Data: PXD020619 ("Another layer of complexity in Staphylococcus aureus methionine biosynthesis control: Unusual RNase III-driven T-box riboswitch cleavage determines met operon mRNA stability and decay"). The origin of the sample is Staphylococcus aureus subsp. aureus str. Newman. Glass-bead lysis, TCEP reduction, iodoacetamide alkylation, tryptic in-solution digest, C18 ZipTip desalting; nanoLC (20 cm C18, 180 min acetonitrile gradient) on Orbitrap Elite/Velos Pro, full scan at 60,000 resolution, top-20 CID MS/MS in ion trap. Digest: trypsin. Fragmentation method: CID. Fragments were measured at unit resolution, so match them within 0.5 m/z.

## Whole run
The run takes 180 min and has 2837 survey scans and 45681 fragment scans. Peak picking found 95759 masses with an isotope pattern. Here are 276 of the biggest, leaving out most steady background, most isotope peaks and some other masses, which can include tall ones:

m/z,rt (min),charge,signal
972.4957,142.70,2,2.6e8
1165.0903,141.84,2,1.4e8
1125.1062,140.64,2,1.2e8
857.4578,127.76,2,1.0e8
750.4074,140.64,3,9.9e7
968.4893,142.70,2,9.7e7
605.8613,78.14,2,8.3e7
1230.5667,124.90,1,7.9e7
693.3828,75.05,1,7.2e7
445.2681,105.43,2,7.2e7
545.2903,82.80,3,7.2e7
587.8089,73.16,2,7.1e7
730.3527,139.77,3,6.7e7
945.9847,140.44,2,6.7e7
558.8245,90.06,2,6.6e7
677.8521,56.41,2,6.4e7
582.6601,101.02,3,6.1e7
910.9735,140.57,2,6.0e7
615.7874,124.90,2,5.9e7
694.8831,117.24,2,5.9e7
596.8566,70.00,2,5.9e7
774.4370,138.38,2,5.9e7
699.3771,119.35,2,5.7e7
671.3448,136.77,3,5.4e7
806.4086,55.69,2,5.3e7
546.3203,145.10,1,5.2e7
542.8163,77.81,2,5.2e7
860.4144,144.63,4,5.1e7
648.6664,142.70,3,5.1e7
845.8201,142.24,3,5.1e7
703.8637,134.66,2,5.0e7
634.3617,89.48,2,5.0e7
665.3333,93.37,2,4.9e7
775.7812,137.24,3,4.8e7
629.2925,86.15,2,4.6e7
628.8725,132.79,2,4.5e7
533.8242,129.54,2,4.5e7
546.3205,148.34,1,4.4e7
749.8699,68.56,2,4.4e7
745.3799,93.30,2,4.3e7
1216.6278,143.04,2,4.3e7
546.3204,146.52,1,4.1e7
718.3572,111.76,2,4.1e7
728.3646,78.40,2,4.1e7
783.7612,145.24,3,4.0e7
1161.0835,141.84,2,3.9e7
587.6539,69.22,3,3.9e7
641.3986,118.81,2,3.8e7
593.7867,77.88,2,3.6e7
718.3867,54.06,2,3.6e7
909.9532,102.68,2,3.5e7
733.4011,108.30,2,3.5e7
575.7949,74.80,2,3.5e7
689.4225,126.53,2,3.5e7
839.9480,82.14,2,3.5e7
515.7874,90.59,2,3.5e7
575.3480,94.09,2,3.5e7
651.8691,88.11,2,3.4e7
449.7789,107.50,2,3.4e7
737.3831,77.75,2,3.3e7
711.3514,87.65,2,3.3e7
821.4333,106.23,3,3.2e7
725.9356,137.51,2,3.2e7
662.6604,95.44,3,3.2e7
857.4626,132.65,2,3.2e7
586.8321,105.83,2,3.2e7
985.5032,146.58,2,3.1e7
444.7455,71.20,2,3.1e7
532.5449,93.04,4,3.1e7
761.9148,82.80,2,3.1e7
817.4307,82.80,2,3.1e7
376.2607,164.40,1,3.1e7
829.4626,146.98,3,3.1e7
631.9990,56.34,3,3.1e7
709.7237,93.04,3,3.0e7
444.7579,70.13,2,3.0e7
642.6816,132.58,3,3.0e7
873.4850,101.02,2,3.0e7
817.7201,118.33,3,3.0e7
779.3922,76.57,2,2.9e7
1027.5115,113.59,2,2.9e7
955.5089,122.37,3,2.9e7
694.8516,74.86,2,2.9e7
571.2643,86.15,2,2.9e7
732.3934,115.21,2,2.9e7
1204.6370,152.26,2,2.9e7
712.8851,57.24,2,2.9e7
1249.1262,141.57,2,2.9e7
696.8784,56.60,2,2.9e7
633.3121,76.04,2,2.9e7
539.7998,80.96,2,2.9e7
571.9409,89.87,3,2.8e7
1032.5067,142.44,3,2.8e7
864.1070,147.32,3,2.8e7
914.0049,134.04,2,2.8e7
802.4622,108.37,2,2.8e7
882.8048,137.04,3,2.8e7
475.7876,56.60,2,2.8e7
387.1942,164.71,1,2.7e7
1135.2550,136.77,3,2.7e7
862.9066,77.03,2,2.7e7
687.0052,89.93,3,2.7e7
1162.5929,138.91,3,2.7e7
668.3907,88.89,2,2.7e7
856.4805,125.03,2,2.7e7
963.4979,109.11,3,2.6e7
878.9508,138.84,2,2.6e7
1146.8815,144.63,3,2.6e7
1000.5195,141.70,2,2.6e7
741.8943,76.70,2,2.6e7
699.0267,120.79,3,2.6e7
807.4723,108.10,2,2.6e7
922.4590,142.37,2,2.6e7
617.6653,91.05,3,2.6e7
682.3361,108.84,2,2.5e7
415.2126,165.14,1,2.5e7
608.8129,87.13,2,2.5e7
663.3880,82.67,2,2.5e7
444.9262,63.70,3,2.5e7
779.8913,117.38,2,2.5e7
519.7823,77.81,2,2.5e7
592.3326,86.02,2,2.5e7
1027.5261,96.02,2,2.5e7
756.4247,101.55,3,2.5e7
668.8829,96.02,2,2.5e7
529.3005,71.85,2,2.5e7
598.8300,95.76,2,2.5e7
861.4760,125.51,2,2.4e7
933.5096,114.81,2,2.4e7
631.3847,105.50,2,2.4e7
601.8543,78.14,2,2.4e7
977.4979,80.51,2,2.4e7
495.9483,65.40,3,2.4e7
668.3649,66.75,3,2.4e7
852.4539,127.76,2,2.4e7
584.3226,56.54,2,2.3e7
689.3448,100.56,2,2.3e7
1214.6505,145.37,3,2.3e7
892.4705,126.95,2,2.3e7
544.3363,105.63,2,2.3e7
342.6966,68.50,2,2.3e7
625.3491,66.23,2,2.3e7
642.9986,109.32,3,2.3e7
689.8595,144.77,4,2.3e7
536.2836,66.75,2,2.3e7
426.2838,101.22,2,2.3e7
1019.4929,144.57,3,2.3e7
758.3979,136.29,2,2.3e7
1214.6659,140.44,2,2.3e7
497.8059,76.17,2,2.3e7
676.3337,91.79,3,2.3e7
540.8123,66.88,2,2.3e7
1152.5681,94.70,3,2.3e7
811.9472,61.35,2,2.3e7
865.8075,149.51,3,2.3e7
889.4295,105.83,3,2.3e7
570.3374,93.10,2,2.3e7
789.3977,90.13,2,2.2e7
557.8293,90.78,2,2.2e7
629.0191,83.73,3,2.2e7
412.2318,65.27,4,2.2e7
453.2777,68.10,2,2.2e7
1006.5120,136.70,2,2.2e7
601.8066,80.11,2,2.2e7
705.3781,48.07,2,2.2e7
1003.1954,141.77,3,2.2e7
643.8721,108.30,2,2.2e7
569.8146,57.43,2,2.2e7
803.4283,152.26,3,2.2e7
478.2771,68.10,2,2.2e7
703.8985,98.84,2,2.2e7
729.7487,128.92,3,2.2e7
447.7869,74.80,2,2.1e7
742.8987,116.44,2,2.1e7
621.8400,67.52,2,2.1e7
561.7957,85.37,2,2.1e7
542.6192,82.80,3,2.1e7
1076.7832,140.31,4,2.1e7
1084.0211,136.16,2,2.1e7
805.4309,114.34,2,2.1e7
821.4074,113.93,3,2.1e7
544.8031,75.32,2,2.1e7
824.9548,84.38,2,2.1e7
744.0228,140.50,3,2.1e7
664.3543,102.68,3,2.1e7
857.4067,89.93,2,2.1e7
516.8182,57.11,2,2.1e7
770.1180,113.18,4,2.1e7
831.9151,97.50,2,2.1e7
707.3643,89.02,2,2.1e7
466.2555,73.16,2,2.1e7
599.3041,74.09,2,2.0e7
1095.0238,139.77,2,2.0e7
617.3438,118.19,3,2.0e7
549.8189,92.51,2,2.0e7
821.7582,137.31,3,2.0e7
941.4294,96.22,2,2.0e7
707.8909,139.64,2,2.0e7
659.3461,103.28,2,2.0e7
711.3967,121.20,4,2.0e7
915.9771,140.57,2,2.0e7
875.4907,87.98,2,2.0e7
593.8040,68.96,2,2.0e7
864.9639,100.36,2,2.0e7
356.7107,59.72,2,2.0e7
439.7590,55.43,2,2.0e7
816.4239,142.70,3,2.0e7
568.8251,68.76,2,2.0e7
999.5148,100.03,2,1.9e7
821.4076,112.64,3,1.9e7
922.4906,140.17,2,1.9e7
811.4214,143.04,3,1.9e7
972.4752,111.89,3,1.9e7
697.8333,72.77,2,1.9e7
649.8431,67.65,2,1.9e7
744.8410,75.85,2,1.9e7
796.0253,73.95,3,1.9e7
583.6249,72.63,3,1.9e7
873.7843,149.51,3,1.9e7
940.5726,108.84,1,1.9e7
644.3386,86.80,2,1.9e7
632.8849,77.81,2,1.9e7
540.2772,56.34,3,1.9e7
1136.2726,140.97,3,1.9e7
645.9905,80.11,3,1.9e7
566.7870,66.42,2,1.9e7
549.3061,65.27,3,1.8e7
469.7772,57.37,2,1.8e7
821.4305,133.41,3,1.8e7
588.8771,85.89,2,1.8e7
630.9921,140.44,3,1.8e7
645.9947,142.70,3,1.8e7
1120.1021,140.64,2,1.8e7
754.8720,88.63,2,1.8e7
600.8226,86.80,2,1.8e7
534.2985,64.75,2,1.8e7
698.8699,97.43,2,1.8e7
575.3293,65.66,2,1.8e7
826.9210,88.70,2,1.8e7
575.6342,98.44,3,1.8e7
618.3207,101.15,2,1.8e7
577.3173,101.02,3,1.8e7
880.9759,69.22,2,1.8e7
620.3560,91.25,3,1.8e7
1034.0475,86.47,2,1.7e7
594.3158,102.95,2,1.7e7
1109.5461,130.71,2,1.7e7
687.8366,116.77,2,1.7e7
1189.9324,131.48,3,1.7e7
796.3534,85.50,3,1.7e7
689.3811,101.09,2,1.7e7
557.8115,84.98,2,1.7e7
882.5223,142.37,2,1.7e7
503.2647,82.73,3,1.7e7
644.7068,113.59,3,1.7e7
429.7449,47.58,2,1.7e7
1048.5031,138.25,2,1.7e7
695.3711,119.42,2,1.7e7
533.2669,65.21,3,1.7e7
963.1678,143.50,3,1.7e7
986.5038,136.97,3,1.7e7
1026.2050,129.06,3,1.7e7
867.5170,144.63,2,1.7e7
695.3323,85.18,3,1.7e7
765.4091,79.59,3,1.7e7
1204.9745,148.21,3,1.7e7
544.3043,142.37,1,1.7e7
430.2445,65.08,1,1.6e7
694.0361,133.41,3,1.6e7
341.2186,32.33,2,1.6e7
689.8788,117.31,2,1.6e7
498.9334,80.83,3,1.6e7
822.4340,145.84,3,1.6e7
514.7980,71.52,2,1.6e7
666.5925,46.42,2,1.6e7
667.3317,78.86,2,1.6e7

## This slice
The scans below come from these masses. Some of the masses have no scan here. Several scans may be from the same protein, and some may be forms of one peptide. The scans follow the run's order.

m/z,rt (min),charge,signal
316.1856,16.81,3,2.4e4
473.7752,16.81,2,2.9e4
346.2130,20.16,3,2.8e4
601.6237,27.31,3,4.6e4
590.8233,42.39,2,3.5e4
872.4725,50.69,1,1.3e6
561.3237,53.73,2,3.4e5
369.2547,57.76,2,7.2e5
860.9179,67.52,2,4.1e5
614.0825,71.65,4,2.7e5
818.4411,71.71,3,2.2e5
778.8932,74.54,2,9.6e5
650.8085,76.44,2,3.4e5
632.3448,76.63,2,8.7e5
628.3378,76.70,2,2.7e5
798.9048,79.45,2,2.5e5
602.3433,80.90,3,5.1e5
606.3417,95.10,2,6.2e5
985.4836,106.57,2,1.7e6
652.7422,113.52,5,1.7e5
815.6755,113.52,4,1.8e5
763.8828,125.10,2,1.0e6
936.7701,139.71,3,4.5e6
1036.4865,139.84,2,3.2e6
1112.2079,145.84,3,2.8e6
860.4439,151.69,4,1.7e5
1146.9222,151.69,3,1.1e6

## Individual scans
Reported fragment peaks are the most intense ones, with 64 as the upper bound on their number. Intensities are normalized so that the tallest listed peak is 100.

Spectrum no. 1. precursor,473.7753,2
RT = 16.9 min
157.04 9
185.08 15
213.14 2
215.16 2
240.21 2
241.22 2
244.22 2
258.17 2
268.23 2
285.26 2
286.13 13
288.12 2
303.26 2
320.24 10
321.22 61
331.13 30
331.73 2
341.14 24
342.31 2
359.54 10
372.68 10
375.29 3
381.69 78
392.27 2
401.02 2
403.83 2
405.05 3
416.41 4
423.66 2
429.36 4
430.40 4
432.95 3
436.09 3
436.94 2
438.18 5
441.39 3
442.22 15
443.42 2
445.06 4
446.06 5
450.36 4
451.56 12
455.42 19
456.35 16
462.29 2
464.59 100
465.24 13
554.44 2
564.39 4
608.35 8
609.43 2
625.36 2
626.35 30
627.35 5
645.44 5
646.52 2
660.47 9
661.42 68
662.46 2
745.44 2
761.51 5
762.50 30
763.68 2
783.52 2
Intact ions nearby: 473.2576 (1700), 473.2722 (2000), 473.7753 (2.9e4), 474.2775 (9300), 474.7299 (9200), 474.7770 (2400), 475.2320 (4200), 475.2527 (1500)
Leading candidate: AITPQDK(+8.01)R(+10.01) - 99%
From: UPF0637 protein NWMN_0972 (NWMN_0972, A6QFW2) (or a close relative)
Fragment assignments: 157.04: a2, 185.08: y1 or b2, 258.17: a3, 286.13: b3, 321.22: y2, 331.13: y5²⁺, 372.68: y6-H2O²⁺ or b7-H2O²⁺, 381.69: y6²⁺ or b7²⁺, 464.59: parent-H2O²⁺, 564.39: y4, 608.35: b6-H2O, 609.43: b6-H2O isotope, 626.35: b6, 627.35: b6 isotope, 661.42: y5, 662.46: y5 isotope, 762.50: y6, 763.68: y6 isotope

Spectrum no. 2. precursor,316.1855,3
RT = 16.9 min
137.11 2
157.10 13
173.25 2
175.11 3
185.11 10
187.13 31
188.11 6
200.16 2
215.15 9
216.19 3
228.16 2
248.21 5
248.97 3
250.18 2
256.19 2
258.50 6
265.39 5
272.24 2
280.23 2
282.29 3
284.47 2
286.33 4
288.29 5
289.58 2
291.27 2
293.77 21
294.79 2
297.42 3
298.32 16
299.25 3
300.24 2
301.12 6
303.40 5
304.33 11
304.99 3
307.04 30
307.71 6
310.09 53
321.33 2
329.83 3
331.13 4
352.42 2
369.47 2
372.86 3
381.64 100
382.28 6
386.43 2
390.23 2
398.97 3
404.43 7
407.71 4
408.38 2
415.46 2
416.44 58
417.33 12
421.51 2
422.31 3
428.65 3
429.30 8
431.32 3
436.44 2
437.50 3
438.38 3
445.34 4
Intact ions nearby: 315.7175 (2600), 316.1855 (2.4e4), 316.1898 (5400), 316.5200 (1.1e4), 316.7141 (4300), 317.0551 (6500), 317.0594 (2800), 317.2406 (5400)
Leading candidate: AITPQDK(+8.01)R(+10.01) - 95%
From: UPF0637 protein NWMN_0972 (NWMN_0972, A6QFW2) (or a close relative)
Fragment assignments: 157.10: a2, 185.11: y1 or b2, 310.09: parent-H2O³⁺, 381.64: y6²⁺ or b7²⁺, 429.30: y7-H2O²⁺

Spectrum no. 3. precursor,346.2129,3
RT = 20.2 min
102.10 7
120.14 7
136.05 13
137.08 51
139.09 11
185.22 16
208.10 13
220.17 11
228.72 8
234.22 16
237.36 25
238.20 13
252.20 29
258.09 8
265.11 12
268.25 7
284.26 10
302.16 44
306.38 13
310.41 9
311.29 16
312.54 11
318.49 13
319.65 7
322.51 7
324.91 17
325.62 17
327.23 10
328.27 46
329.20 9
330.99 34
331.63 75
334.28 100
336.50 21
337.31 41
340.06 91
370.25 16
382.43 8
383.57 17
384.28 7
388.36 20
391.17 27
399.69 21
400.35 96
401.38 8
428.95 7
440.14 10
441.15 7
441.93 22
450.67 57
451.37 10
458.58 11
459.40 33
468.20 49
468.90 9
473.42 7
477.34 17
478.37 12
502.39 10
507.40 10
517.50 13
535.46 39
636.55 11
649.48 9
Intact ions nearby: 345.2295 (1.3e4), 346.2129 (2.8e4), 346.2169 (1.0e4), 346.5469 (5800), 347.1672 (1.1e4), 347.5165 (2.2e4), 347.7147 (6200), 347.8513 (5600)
Leading candidate: TK(+8.01)YTFK(+8.01)PK(+8.01) - 99%
From: UPF0637 protein NWMN_0972 (NWMN_0972, A6QFW2) (or a close relative)
Fragment assignments: 120.14: immonium F, 136.05: immonium Y, 137.08: y1-H2O, 220.17: b2-H2O, 234.22: y2-H2O, 252.20: y2, 268.25: y4²⁺, 388.36: y3, 400.35: y6²⁺, 441.93: b7²⁺, 468.20: y7²⁺, 502.39: b4, 535.46: y4, 636.55: y5, 649.48: b5

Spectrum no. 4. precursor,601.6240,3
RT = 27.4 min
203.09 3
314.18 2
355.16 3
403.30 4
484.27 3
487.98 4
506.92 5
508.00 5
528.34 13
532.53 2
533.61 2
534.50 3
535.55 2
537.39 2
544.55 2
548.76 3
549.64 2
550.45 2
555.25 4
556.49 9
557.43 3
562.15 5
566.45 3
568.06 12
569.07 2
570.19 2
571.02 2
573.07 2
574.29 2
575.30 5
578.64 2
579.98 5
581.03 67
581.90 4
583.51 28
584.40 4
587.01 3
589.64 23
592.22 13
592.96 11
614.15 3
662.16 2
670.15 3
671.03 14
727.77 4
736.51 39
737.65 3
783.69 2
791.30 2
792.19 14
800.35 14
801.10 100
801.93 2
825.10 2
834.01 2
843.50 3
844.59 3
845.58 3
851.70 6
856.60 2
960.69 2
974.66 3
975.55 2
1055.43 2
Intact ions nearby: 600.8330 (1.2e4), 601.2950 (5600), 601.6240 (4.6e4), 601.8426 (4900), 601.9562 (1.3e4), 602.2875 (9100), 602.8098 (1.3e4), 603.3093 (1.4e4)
Leading candidate: TTEMNDVTNHQPNR(+10.01)K(+8.01) - 99%
From: Uncharacterized protein (NWMN_2202, A0A0H3KA25)
Fragment assignments: 203.09: b2, 314.18: b3-H2O, 506.92: y8²⁺, 528.34: y13-H2O³⁺, 556.49: y9²⁺, 568.06: y14³⁺, 671.03: y11²⁺, 736.51: y12²⁺, 791.30: b7, 792.19: y13-H2O²⁺ or y13-NH3²⁺, 801.10: y13²⁺

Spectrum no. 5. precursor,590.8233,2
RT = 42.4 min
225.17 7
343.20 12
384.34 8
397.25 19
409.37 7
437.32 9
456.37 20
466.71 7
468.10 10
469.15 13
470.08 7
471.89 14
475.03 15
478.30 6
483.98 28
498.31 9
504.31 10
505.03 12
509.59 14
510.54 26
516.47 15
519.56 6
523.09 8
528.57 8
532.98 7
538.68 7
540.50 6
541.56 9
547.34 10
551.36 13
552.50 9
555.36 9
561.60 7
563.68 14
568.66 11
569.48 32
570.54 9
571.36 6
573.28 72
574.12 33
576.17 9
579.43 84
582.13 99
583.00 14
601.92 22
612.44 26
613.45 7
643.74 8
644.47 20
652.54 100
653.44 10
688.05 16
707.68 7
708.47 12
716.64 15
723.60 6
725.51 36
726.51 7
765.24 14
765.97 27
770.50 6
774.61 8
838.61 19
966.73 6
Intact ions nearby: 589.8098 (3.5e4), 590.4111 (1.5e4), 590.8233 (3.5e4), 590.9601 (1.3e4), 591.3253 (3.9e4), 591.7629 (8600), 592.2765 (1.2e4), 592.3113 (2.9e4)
Leading candidate: VDQLLNNTQK(+8.01) - 99%
From: Uncharacterized protein (NWMN_0526, A0A0H3K768)
Fragment assignments: 343.20: b3, 384.34: y3, 456.37: b4, 483.98: y8²⁺, 498.31: y4, 541.56: y9²⁺, 551.36: b5-H2O, 569.48: b5, 570.54: b5 isotope, 582.13: parent-H2O²⁺, 612.44: y5, 613.45: y5 isotope, 708.47: y6-NH3, 725.51: y6, 726.51: y6 isotope, 838.61: y7, 966.73: y8

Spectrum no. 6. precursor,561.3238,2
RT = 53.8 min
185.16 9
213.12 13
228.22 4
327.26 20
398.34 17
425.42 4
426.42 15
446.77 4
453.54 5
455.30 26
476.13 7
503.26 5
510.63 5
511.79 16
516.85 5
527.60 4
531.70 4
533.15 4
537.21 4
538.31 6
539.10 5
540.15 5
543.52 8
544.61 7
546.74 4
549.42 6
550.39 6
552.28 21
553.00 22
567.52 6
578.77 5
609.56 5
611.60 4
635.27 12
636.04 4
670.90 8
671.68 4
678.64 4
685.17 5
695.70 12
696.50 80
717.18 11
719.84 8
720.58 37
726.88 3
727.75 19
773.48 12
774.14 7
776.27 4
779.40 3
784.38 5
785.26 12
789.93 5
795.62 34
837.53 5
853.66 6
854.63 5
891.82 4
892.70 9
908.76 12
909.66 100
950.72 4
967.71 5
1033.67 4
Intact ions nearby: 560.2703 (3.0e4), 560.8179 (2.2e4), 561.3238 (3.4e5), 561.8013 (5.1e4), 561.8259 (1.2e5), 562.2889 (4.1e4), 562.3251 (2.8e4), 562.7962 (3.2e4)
Leading candidate: VLNVENGQLK(+8.01) - 99%
From: Sucrose-6-phosphate hydrolase (scrB, A0A0H3K9M9)
Fragment assignments: 185.16: a2, 213.12: b2, 327.26: b3, 398.34: a4 or y7²⁺, 426.42: b4, 453.54: y4, 455.30: y8²⁺, 511.79: y9²⁺, 538.31: b5-NH3, 550.39: y5-NH3, 552.28: parent-H2O²⁺, 567.52: y5, 696.50: y6, 795.62: y7, 837.53: b8-NH3, 892.70: y8-NH3, 909.66: y8, 950.72: b9-NH3, 967.71: b9

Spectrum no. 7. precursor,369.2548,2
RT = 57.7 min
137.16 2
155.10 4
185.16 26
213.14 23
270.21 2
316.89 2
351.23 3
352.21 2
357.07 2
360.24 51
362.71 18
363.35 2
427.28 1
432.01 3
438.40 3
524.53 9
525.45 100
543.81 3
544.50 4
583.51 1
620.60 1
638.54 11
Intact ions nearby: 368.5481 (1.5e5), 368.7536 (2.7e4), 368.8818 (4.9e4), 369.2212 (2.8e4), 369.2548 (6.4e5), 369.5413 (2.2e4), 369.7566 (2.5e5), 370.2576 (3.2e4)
Leading candidate: VLSGLIK(+8.01) - 99%
From: Malonyl CoA-acyl carrier protein transacylase (fabD, Q93QD4)
Fragment assignments: 137.16: y1-H2O, 155.10: y1, 185.16: a2, 213.14: b2, 360.24: parent-H2O²⁺, 363.35: y3-H2O, 438.40: y4, 525.45: y5, 583.51: b6, 638.54: y6

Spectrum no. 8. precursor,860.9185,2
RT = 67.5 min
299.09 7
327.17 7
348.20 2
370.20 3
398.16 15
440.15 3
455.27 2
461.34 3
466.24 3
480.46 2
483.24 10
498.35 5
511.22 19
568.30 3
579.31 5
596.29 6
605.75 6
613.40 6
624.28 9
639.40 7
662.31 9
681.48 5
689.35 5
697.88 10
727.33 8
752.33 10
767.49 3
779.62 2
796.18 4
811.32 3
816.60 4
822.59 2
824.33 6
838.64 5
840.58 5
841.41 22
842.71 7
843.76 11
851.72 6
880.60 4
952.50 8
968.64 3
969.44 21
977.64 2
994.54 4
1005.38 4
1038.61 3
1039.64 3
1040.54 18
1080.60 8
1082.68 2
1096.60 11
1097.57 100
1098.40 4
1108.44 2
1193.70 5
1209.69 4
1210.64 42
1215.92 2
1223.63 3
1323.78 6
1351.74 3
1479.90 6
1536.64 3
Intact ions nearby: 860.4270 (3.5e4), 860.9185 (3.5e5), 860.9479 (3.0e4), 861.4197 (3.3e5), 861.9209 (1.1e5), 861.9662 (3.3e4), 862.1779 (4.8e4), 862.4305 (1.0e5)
Leading candidate: YYAIIGAQNNDQQGR(+10.01) - 99%
From: Sucrose-6-phosphate hydrolase (scrB, A0A0H3K9M9)
Fragment assignments: 299.09: a2, 327.17: b2, 398.16: b3, 483.24: a4, 498.35: y4, 511.22: b4, 613.40: y5, 624.28: b5, 662.31: y12²⁺, 681.48: b6, 697.88: y13²⁺, 727.33: y6, 752.33: b7, 824.33: y7-NH3, 841.41: y7, 880.60: b8, 952.50: y8-NH3, 969.44: y8, 977.64: b9-NH3, 994.54: b9, 1040.54: y9, 1080.60: a10, 1097.57: y10, 1098.40: y10 isotope, 1108.44: b10, 1210.64: y11, 1223.63: b11, 1323.78: y12, 1351.74: b12, 1536.64: b14

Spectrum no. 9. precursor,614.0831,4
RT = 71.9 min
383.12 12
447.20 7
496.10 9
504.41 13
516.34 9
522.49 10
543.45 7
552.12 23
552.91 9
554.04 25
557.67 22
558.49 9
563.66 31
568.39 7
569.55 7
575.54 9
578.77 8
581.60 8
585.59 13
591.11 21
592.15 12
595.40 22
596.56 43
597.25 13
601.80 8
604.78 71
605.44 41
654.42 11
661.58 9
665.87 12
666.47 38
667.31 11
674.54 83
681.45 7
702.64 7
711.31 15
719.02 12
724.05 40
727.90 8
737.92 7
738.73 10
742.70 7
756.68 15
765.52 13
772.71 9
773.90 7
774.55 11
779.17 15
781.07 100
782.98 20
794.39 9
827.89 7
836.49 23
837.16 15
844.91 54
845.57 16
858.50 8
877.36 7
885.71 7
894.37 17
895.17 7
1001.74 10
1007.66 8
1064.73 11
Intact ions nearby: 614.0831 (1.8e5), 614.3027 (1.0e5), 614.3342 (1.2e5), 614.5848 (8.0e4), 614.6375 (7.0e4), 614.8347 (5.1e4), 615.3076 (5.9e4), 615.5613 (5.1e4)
Leading candidate: DAK(+8.01)FPVVQNVNAQGETDK(+8.01)EVIK(+8.01) - 99%
From: Malonyl CoA-acyl carrier protein transacylase (fabD, Q93QD4)
Fragment assignments: 447.20: b8²⁺, 504.41: b9²⁺, 554.04: b10²⁺, 563.66: y15³⁺, 601.80: b11-H2O²⁺, 666.47: b6, 667.31: b6 isotope, 674.54: y12²⁺, 711.31: y19³⁺, 724.05: y13²⁺, 756.68: y20³⁺, 765.52: b7, 781.07: y14²⁺, 844.91: y15²⁺, 894.37: y16²⁺, 1007.66: b9

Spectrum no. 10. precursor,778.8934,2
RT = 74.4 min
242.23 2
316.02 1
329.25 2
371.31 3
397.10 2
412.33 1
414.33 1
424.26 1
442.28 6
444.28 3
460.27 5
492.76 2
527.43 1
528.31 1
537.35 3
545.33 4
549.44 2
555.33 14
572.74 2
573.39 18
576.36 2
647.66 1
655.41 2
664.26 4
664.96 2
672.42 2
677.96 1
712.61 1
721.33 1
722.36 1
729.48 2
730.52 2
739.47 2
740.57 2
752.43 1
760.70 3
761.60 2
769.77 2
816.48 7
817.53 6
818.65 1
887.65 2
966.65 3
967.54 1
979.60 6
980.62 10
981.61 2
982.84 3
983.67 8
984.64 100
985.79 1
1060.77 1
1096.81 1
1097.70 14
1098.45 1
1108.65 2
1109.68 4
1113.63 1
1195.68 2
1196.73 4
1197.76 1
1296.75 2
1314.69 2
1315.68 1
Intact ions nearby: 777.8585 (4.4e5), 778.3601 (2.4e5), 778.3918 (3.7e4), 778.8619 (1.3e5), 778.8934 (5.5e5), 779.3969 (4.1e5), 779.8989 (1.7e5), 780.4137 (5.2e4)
Leading candidate: SDSGLLPTNVEGTTR(+10.01) - 99%
From: Sucrose-6-phosphate hydrolase (scrB, A0A0H3K9M9)
Fragment assignments: 442.28: b5-H2O, 460.27: b5, 545.33: a6, 549.44: y10²⁺, 555.33: b6-H2O or y5-H2O, 573.39: y5 or b6, 984.64: y9, 985.79: y9 isotope, 1097.70: y10

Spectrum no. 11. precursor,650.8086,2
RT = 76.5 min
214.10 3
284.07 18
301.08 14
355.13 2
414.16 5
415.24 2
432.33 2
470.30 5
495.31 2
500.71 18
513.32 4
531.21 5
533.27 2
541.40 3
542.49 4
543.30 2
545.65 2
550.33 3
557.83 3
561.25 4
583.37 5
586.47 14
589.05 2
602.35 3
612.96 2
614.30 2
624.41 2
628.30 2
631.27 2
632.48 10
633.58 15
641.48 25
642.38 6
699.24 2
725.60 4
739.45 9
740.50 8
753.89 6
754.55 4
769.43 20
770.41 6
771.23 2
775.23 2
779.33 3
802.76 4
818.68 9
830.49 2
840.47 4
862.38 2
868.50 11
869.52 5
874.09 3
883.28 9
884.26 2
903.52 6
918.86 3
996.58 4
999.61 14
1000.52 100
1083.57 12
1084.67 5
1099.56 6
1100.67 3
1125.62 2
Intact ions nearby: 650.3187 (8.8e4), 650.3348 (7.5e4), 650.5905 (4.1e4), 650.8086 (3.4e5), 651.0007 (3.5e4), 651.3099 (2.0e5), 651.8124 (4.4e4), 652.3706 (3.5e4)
Leading candidate: WNPYSYTYAK(+8.01) - 65% / other - 35%
From: Uncharacterized protein (NWMN_0526, A0A0H3K768), if the peptide is right
Fragment assignments: 284.07: b2-NH3, 301.08: b2, 500.71: y8²⁺, 557.83: y9²⁺, 561.25: b4, 631.27: b5-NH3, 903.52: y7, 1000.52: y8

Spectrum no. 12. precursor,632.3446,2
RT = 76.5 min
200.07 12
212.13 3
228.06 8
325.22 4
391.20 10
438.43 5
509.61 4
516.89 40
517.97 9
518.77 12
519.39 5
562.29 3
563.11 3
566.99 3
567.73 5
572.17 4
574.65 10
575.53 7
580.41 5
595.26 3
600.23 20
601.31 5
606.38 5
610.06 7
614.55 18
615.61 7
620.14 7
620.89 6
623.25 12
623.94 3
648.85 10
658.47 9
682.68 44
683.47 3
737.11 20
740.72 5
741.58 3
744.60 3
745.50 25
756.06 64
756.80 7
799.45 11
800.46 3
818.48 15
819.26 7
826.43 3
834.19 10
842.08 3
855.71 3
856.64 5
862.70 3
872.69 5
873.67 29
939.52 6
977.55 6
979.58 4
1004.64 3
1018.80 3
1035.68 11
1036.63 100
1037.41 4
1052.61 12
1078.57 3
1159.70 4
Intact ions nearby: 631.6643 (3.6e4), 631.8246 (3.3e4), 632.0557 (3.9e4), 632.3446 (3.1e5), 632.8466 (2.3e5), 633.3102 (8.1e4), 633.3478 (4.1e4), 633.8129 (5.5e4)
Leading candidate: NIYQSGYILGK(+8.01) - 99%
From: Sucrose-6-phosphate hydrolase (scrB, A0A0H3K9M9)
Fragment assignments: 200.07: a2, 212.13: y2, 228.06: b2, 325.22: y3, 391.20: b3, 438.43: y4, 518.77: y9²⁺, 519.39: b4, 606.38: b5, 623.25: parent-H2O²⁺, 658.47: y6, 745.50: y7, 826.43: b7, 873.67: y8, 939.52: b8, 1036.63: y9, 1052.61: b9

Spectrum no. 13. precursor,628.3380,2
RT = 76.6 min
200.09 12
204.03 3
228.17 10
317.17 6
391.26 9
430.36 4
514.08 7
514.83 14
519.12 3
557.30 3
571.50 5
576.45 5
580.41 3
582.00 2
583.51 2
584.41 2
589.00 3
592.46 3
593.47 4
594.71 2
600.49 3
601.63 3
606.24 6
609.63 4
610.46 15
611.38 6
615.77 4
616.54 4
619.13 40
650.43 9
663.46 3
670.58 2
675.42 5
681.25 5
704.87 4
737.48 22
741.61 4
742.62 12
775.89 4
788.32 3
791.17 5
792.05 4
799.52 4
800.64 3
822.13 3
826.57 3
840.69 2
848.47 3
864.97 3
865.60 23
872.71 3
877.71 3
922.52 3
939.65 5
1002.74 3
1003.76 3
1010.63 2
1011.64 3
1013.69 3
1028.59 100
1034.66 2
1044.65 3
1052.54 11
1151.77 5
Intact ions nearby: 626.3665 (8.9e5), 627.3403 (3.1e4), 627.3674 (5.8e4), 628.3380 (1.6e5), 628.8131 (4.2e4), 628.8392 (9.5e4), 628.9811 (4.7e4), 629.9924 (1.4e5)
Relative to scan 12, the neutral mass is about 8.01 Da lighter. Shared peaks include that scan's b2, b3, b5 and b9. Moved by the same mass: scan 12's y3 to 317.17, y4 to 430.36, y6 to 650.43, y7 to 737.48, y8 to 865.60.
Leading candidate: NIYQSGYILGK - 99%
From: Sucrose-6-phosphate hydrolase (scrB, A0A0H3K9M9)
Fragment assignments: 200.09: a2, 228.17: b2, 317.17: y3, 391.26: b3, 430.36: y4, 514.83: y9²⁺, 576.45: y5-NH3, 593.47: y5, 606.24: b5, 619.13: parent-H2O²⁺, 650.43: y6, 663.46: b6, 737.48: y7, 848.47: y8-NH3, 865.60: y8, 922.52: b8-NH3, 1010.63: y9-H2O, 1011.64: y9-NH3, 1028.59: y9, 1034.66: b9-H2O, 1052.54: b9

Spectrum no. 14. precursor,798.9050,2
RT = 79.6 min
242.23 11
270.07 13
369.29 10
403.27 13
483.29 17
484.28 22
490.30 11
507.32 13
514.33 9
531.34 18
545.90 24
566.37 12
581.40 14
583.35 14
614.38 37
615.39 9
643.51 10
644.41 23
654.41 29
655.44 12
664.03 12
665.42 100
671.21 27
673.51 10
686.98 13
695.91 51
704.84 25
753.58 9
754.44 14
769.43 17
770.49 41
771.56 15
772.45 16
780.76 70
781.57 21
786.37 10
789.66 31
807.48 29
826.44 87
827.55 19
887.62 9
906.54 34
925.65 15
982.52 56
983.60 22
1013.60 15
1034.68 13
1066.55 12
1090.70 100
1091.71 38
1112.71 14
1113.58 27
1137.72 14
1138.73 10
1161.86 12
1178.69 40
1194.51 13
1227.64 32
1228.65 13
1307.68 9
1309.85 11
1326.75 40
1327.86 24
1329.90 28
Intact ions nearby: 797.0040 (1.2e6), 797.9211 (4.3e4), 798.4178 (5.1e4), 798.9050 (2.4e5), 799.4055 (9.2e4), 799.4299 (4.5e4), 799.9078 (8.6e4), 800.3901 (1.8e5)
Leading candidate: TSTESGQVYLQFTK(+8.01) - 99%
From: Sucrose-6-phosphate hydrolase (scrB, A0A0H3K9M9)
Fragment assignments: 403.27: y3, 514.33: y4-NH3, 531.34: y4, 644.41: y5, 654.41: y11²⁺, 772.45: b8-H2O, 789.66: parent-H2O²⁺, 807.48: y6, 906.54: y7, 1034.68: y8, 1066.55: b10, 1178.69: y10, 1194.51: b11, 1307.68: y11

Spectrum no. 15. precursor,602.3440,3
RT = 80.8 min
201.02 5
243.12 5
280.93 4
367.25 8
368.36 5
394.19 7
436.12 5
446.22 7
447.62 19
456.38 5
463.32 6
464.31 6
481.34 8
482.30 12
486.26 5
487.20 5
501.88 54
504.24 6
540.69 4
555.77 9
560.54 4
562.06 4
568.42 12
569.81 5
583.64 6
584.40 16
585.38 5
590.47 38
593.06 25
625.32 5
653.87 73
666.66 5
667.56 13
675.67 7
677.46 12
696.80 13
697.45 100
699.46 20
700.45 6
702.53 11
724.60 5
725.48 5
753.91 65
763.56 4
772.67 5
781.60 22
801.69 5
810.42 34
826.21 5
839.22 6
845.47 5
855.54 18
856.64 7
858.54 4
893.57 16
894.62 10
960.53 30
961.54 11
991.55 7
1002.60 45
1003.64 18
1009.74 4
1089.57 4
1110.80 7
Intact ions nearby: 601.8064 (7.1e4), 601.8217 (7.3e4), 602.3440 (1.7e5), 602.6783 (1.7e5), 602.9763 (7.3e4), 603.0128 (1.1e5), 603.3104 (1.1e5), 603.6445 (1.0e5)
Leading candidate: QGIISPVTDLNVNYK(+8.01)K(+8.01) - 99%
From: 4-hydroxybenzoyl-CoA thioesterase (NWMN_1264, A0A0H3KG99)
Fragment assignments: 456.38: b9²⁺, 481.34: b5-H2O, 482.30: b5-NH3, 555.77: y9²⁺, 568.42: y4, 653.87: y11²⁺, 667.56: y5, 677.46: b7-H2O, 697.45: y12²⁺, 753.91: y13²⁺, 763.56: y6-H2O, 781.60: y6, 810.42: y14²⁺, 826.21: b15²⁺, 839.22: y15²⁺, 893.57: b9-H2O, 1009.74: y8, 1110.80: y9

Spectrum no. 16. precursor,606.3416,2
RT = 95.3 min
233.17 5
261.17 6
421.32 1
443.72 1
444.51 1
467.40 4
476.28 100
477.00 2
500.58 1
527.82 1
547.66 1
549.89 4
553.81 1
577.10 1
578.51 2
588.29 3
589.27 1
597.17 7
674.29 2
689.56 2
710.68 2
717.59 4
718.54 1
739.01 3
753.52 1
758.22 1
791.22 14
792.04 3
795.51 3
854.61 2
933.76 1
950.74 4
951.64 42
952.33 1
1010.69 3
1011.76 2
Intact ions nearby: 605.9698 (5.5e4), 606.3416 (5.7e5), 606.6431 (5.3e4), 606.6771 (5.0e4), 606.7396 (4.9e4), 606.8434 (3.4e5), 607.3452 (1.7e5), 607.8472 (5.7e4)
Leading candidate: IFPTEDALGIK(+8.01) - 99%
From: Sucrose-6-phosphate hydrolase (scrB, A0A0H3K9M9)
Fragment assignments: 233.17: a2, 261.17: b2, 467.40: y9-H2O²⁺, 476.28: y9²⁺, 549.89: y10²⁺, 588.29: b5, 589.27: b5 isotope, 854.61: y8, 951.64: y9

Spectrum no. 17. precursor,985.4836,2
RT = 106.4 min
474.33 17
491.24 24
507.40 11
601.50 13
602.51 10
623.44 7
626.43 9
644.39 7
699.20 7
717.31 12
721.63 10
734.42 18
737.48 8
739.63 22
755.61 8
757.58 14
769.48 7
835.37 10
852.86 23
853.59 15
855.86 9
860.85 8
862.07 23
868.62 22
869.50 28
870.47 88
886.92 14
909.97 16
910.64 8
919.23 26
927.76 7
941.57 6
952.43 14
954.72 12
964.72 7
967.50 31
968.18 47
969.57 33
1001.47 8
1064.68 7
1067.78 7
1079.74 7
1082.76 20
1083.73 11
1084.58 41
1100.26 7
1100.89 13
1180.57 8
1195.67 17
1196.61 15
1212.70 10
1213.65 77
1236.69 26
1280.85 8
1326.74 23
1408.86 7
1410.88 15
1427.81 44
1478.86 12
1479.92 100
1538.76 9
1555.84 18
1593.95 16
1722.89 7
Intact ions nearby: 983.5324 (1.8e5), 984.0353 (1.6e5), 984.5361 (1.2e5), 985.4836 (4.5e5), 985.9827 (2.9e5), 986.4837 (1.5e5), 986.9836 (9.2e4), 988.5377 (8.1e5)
Leading candidate: LTSIQTLEDVK(+8.01)GWNEND - 99%
From: Malonyl CoA-acyl carrier protein transacylase (fabD, Q93QD4)
Fragment assignments: 474.33: y4-NH3, 491.24: y4, 626.43: b6-H2O, 644.39: b6, 717.31: y6-NH3, 734.42: y6, 739.63: b7-H2O, 757.58: b7, 769.48: y13-H2O²⁺, 862.07: b15²⁺, 868.62: b8-H2O, 869.50: b8-NH3 or y15-H2O²⁺, 870.47: y7, 919.23: b16²⁺, 969.57: y8, 1082.76: b10-H2O, 1083.73: b10-H2O isotope, 1084.58: y9, 1195.67: y10-H2O, 1213.65: y10, 1236.69: b11, 1326.74: y11, 1427.81: y12, 1479.92: b13, 1538.76: y13-NH3, 1555.84: y13, 1593.95: b14, 1722.89: b15

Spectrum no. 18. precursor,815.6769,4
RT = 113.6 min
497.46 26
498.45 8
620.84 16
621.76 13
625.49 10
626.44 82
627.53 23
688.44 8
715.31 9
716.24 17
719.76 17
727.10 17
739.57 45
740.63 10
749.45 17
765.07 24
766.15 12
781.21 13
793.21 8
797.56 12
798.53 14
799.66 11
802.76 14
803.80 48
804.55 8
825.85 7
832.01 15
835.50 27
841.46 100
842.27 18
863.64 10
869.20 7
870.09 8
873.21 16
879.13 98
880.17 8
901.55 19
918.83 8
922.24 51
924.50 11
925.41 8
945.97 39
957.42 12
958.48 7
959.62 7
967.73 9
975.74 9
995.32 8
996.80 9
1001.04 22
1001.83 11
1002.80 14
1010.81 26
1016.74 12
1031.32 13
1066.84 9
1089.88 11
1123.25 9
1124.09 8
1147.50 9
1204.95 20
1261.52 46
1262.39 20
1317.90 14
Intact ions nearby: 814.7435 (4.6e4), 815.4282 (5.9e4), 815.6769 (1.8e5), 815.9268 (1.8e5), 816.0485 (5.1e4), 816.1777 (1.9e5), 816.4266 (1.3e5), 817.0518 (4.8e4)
Leading candidate: VC(+57.02)LDHMK(+8.01)PDK(+8.01)PFIK(+8.01)DLTDDDLIEAIQR(+10.01) - 99%
From: UPF0637 protein NWMN_0972 (NWMN_0972, A6QFW2)
Fragment assignments: 497.46: y4, 498.45: y4 isotope, 625.49: b5, 626.44: y5, 627.53: y5 isotope, 719.76: y18³⁺, 727.10: b18³⁺, 739.57: y6, 740.63: y6 isotope, 803.80: b20³⁺, 832.01: y14²⁺, 841.46: b21³⁺, 879.13: b22³⁺, 922.24: b23³⁺, 945.97: b24³⁺, 967.73: y8, 1010.81: y17²⁺, 1089.88: b18²⁺, 1147.50: b19²⁺, 1204.95: b20²⁺, 1261.52: b21²⁺, 1317.90: b22²⁺

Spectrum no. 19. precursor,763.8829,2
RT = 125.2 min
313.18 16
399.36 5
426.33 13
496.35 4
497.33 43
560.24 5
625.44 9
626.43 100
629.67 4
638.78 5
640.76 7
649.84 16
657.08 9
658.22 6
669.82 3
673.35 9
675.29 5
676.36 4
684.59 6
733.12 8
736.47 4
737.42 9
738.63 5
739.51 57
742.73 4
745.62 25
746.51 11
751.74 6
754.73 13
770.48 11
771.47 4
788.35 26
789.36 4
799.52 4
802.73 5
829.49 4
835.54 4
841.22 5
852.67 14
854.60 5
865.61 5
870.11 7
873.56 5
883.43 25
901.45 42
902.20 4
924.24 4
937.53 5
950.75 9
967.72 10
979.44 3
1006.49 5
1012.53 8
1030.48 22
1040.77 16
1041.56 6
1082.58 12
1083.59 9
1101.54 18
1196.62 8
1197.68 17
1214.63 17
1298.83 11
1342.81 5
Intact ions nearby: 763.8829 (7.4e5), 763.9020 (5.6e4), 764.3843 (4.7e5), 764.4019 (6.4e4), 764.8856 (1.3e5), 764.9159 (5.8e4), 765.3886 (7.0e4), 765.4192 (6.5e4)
Compared with scan 18, the neutral mass is about 1732.93 Da lighter. Shared peaks include scan 18's y4, y5, y6 and y8.
Leading candidate: DLTDDDLIEAIQR(+10.01) - 99%
From: UPF0637 protein NWMN_0972 (NWMN_0972, A6QFW2)
Fragment assignments: 313.18: y2, 426.33: y3, 497.33: y4, 560.24: b5, 626.43: y5, 649.84: y11²⁺, 675.29: b6, 739.51: y6, 754.73: parent-H2O²⁺, 788.35: b7, 789.36: b7 isotope, 835.54: y7-NH3, 852.67: y7, 873.56: a8, 883.43: b8-H2O, 901.45: b8, 967.72: y8, 1012.53: b9-H2O, 1030.48: b9, 1082.58: y9, 1083.59: y9 isotope, 1101.54: b10, 1196.62: b11-H2O, 1197.68: y10, 1214.63: b11, 1298.83: y11, 1342.81: b12

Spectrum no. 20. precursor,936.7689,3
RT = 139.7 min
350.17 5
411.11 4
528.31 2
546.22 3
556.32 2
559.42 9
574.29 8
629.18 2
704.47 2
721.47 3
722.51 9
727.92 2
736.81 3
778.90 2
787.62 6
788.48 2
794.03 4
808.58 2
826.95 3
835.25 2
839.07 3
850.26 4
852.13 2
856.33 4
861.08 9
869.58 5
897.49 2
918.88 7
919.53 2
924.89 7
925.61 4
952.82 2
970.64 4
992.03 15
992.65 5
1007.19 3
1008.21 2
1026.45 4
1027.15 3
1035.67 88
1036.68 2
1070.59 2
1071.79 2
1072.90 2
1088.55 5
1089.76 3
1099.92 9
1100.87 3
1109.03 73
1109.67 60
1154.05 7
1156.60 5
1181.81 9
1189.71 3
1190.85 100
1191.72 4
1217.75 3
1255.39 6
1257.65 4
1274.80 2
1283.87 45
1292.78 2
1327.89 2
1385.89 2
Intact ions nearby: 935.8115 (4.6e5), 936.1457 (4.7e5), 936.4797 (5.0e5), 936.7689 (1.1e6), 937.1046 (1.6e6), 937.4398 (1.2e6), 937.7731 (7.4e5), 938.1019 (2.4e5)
Leading candidate: ELGEYFSDFFTSQTGETFYPHVAK(+8.01) - 99%
From: UPF0637 protein NWMN_0972 (NWMN_0972, A6QFW2) (or a close relative)
Fragment assignments: 559.42: y5, 574.29: b5-H2O, 721.47: b6-H2O, 722.51: y6, 787.62: y14²⁺, 826.95: b14²⁺, 861.08: y15²⁺, 869.58: y7, 970.64: y8, 992.03: y17²⁺, 1035.67: y18²⁺, 1088.55: b9, 1109.03: y19²⁺, 1156.60: y10, 1181.81: y20-H2O²⁺, 1190.85: y20²⁺, 1255.39: y21²⁺, 1257.65: y11, 1283.87: y22²⁺

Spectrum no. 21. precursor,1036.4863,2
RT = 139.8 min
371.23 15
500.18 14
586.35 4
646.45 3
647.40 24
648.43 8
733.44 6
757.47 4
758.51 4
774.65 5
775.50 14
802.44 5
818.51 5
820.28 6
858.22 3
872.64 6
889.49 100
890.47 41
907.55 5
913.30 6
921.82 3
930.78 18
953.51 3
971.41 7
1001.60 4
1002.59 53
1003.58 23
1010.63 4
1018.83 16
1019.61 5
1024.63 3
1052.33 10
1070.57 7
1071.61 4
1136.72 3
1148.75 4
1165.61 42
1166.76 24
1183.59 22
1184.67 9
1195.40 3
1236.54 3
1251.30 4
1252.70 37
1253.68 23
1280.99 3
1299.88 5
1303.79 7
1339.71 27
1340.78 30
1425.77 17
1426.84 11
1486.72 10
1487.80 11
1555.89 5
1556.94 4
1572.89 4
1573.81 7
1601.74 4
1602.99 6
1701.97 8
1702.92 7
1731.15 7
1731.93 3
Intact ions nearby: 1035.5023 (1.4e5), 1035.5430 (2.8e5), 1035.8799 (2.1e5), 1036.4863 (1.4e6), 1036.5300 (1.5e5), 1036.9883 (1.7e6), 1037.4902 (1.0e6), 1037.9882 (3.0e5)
Leading candidate: VIEEDFSSYINQFEWR(+10.01) - 99%
From: Malonyl CoA-acyl carrier protein transacylase (fabD, Q93QD4)
Fragment assignments: 371.23: y2, 500.18: y3, 586.35: b5, 647.40: y4, 648.43: y4 isotope, 733.44: b6, 757.47: y5-H2O, 758.51: y5-NH3, 775.50: y5, 802.44: b7-H2O, 889.49: y6, 890.47: y6 isotope, 907.55: b8, 930.78: y14²⁺, 1002.59: y7, 1003.58: y7 isotope, 1070.57: b9, 1071.61: b9 isotope, 1165.61: y8, 1166.76: y8 isotope, 1183.59: b10, 1184.67: b10 isotope, 1252.70: y9, 1253.68: y9 isotope, 1339.71: y10, 1425.77: b12, 1426.84: b12 isotope, 1486.72: y11, 1487.80: y11 isotope, 1555.89: b13-NH3, 1556.94: b13-NH3 isotope, 1572.89: b13, 1601.74: y12, 1701.97: b14, 1702.92: b14 isotope

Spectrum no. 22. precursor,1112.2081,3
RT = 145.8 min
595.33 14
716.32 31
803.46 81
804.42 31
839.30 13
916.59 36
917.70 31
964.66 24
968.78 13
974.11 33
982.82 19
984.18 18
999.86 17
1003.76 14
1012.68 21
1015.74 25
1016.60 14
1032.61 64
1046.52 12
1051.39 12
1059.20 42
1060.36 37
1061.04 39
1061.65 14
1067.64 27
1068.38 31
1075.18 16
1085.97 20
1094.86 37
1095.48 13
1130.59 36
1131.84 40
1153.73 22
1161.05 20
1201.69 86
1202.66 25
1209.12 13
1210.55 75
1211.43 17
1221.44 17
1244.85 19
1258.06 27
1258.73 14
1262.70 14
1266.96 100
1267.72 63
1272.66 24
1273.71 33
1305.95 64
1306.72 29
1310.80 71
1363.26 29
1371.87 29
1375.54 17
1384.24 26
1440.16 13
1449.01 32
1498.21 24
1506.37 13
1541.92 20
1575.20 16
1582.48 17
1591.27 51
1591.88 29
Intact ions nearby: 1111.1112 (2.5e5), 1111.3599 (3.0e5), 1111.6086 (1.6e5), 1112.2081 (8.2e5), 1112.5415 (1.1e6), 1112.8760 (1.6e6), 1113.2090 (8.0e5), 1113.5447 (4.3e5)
Leading candidate: NLNPDFTMGHSLGEYSSLVAADVLSFEDAVK(+8.01) - 90%
From: Malonyl CoA-acyl carrier protein transacylase (fabD, Q93QD4)
Fragment assignments: 716.32: y6, 803.46: y7, 804.42: y7 isotope, 916.59: y8, 982.82: b18²⁺, 1015.74: y9, 1016.60: y9 isotope, 1061.04: y20²⁺, 1067.64: b20²⁺, 1130.59: y10, 1201.69: y11, 1202.66: y11 isotope, 1210.55: b23²⁺, 1266.96: b24²⁺ or y24²⁺, 1272.66: y12, 1371.87: y13, 1449.01: y27²⁺

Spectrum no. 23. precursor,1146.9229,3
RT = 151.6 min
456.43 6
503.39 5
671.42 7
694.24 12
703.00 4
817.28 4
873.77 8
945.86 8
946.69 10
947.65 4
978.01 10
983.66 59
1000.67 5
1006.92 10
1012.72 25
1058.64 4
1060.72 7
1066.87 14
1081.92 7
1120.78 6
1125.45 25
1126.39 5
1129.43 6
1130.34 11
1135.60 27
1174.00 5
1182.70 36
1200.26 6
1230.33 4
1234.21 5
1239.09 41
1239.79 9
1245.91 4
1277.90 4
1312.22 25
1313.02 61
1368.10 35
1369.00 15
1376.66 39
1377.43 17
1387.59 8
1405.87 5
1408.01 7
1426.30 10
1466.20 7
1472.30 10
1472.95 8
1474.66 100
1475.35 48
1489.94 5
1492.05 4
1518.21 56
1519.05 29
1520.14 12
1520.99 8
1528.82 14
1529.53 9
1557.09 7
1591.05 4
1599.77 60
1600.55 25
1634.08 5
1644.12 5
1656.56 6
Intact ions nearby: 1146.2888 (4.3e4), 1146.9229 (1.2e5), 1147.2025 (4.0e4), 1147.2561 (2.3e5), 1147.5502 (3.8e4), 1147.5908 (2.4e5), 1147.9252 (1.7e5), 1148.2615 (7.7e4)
Leading candidate: QLYSPVQFINSTEWLIDQGVDHFIEIGPGK(+8.01) - 90%
From: Malonyl CoA-acyl carrier protein transacylase (fabD, Q93QD4)
Fragment assignments: 503.39: y9²⁺, 671.42: b6-NH3, 703.00: y13²⁺, 873.77: y16²⁺, 983.66: y26³⁺, 1058.64: b9-H2O, 1066.87: y28³⁺, 1120.78: y10, 1125.45: y20²⁺, 1239.09: y22²⁺, 1312.22: y23²⁺, 1376.66: y24²⁺, 1387.59: y13-NH3, 1474.66: y26²⁺, 1518.21: y27²⁺, 1599.77: y28²⁺

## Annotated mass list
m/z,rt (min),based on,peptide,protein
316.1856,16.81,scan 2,AITPQDK(+8.01)R(+10.01),NWMN_0972 (or a close relative)
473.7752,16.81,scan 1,AITPQDK(+8.01)R(+10.01),NWMN_0972 (or a close relative)
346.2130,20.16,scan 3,TK(+8.01)YTFK(+8.01)PK(+8.01),NWMN_0972 (or a close relative)
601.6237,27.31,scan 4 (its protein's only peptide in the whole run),TTEMNDVTNHQPNR(+10.01)K(+8.01),Uncharacterized protein (A0A0H3KA25) (rests on one peptide)
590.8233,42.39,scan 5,VDQLLNNTQK(+8.01),Uncharacterized protein (A0A0H3K768)
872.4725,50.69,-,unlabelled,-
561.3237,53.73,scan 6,VLNVENGQLK(+8.01),scrB
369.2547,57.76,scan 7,VLSGLIK(+8.01),fabD
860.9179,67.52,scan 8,YYAIIGAQNNDQQGR(+10.01),scrB
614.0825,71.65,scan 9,DAK(+8.01)FPVVQNVNAQGETDK(+8.01)EVIK(+8.01),fabD
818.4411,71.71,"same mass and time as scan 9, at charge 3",DAK(+8.01)FPVVQNVNAQGETDK(+8.01)EVIK(+8.01),fabD
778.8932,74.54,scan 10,SDSGLLPTNVEGTTR(+10.01),scrB
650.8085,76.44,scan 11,WNPYSYTYAK(+8.01) (uncertain),"Uncharacterized protein (A0A0H3K768), if the peptide is right"
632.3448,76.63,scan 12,NIYQSGYILGK(+8.01),scrB
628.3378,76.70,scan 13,NIYQSGYILGK,scrB
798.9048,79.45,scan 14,TSTESGQVYLQFTK(+8.01),scrB
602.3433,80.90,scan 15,QGIISPVTDLNVNYK(+8.01)K(+8.01),4-hydroxybenzoyl-CoA thioesterase (A0A0H3KG99)
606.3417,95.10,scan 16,IFPTEDALGIK(+8.01),scrB
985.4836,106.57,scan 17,LTSIQTLEDVK(+8.01)GWNEND,fabD
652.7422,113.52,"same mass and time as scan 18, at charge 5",VC(+57.02)LDHMK(+8.01)PDK(+8.01)PFIK(+8.01)DLTDDDLIEAIQR(+10.01),NWMN_0972
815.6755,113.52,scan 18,VC(+57.02)LDHMK(+8.01)PDK(+8.01)PFIK(+8.01)DLTDDDLIEAIQR(+10.01),NWMN_0972
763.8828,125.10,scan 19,DLTDDDLIEAIQR(+10.01),NWMN_0972
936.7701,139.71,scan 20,ELGEYFSDFFTSQTGETFYPHVAK(+8.01),NWMN_0972 (or a close relative)
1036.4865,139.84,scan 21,VIEEDFSSYINQFEWR(+10.01),fabD
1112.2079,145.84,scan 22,NLNPDFTMGHSLGEYSSLVAADVLSFEDAVK(+8.01),fabD
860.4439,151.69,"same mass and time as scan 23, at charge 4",QLYSPVQFINSTEWLIDQGVDHFIEIGPGK(+8.01),fabD
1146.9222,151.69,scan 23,QLYSPVQFINSTEWLIDQGVDHFIEIGPGK(+8.01),fabD

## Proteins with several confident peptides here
- Scans 1, 2, 3, 18, 19 and 20: 5 peptides of UPF0637 protein NWMN_0972 (NWMN_0972, A6QFW2). These scans cover residues 2-9, 36-59, 133-159 and 173-180 of its 204 residues. 3 of the peptides could also come from a close relative.
- Scans 6, 8, 10, 12, 13, 14 and 16: 6 peptides of Sucrose-6-phosphate hydrolase (scrB, A0A0H3K9M9). These scans cover residues 179-193, 252-262, 326-335, 413-427 and 462-486 of its 494 residues.
- Scans 7, 9, 17, 21, 22 and 23: 6 peptides of Malonyl CoA-acyl carrier protein transacylase (fabD, Q93QD4). These scans cover residues 79-109, 205-242, 248-284 and 292-308 of its 308 residues.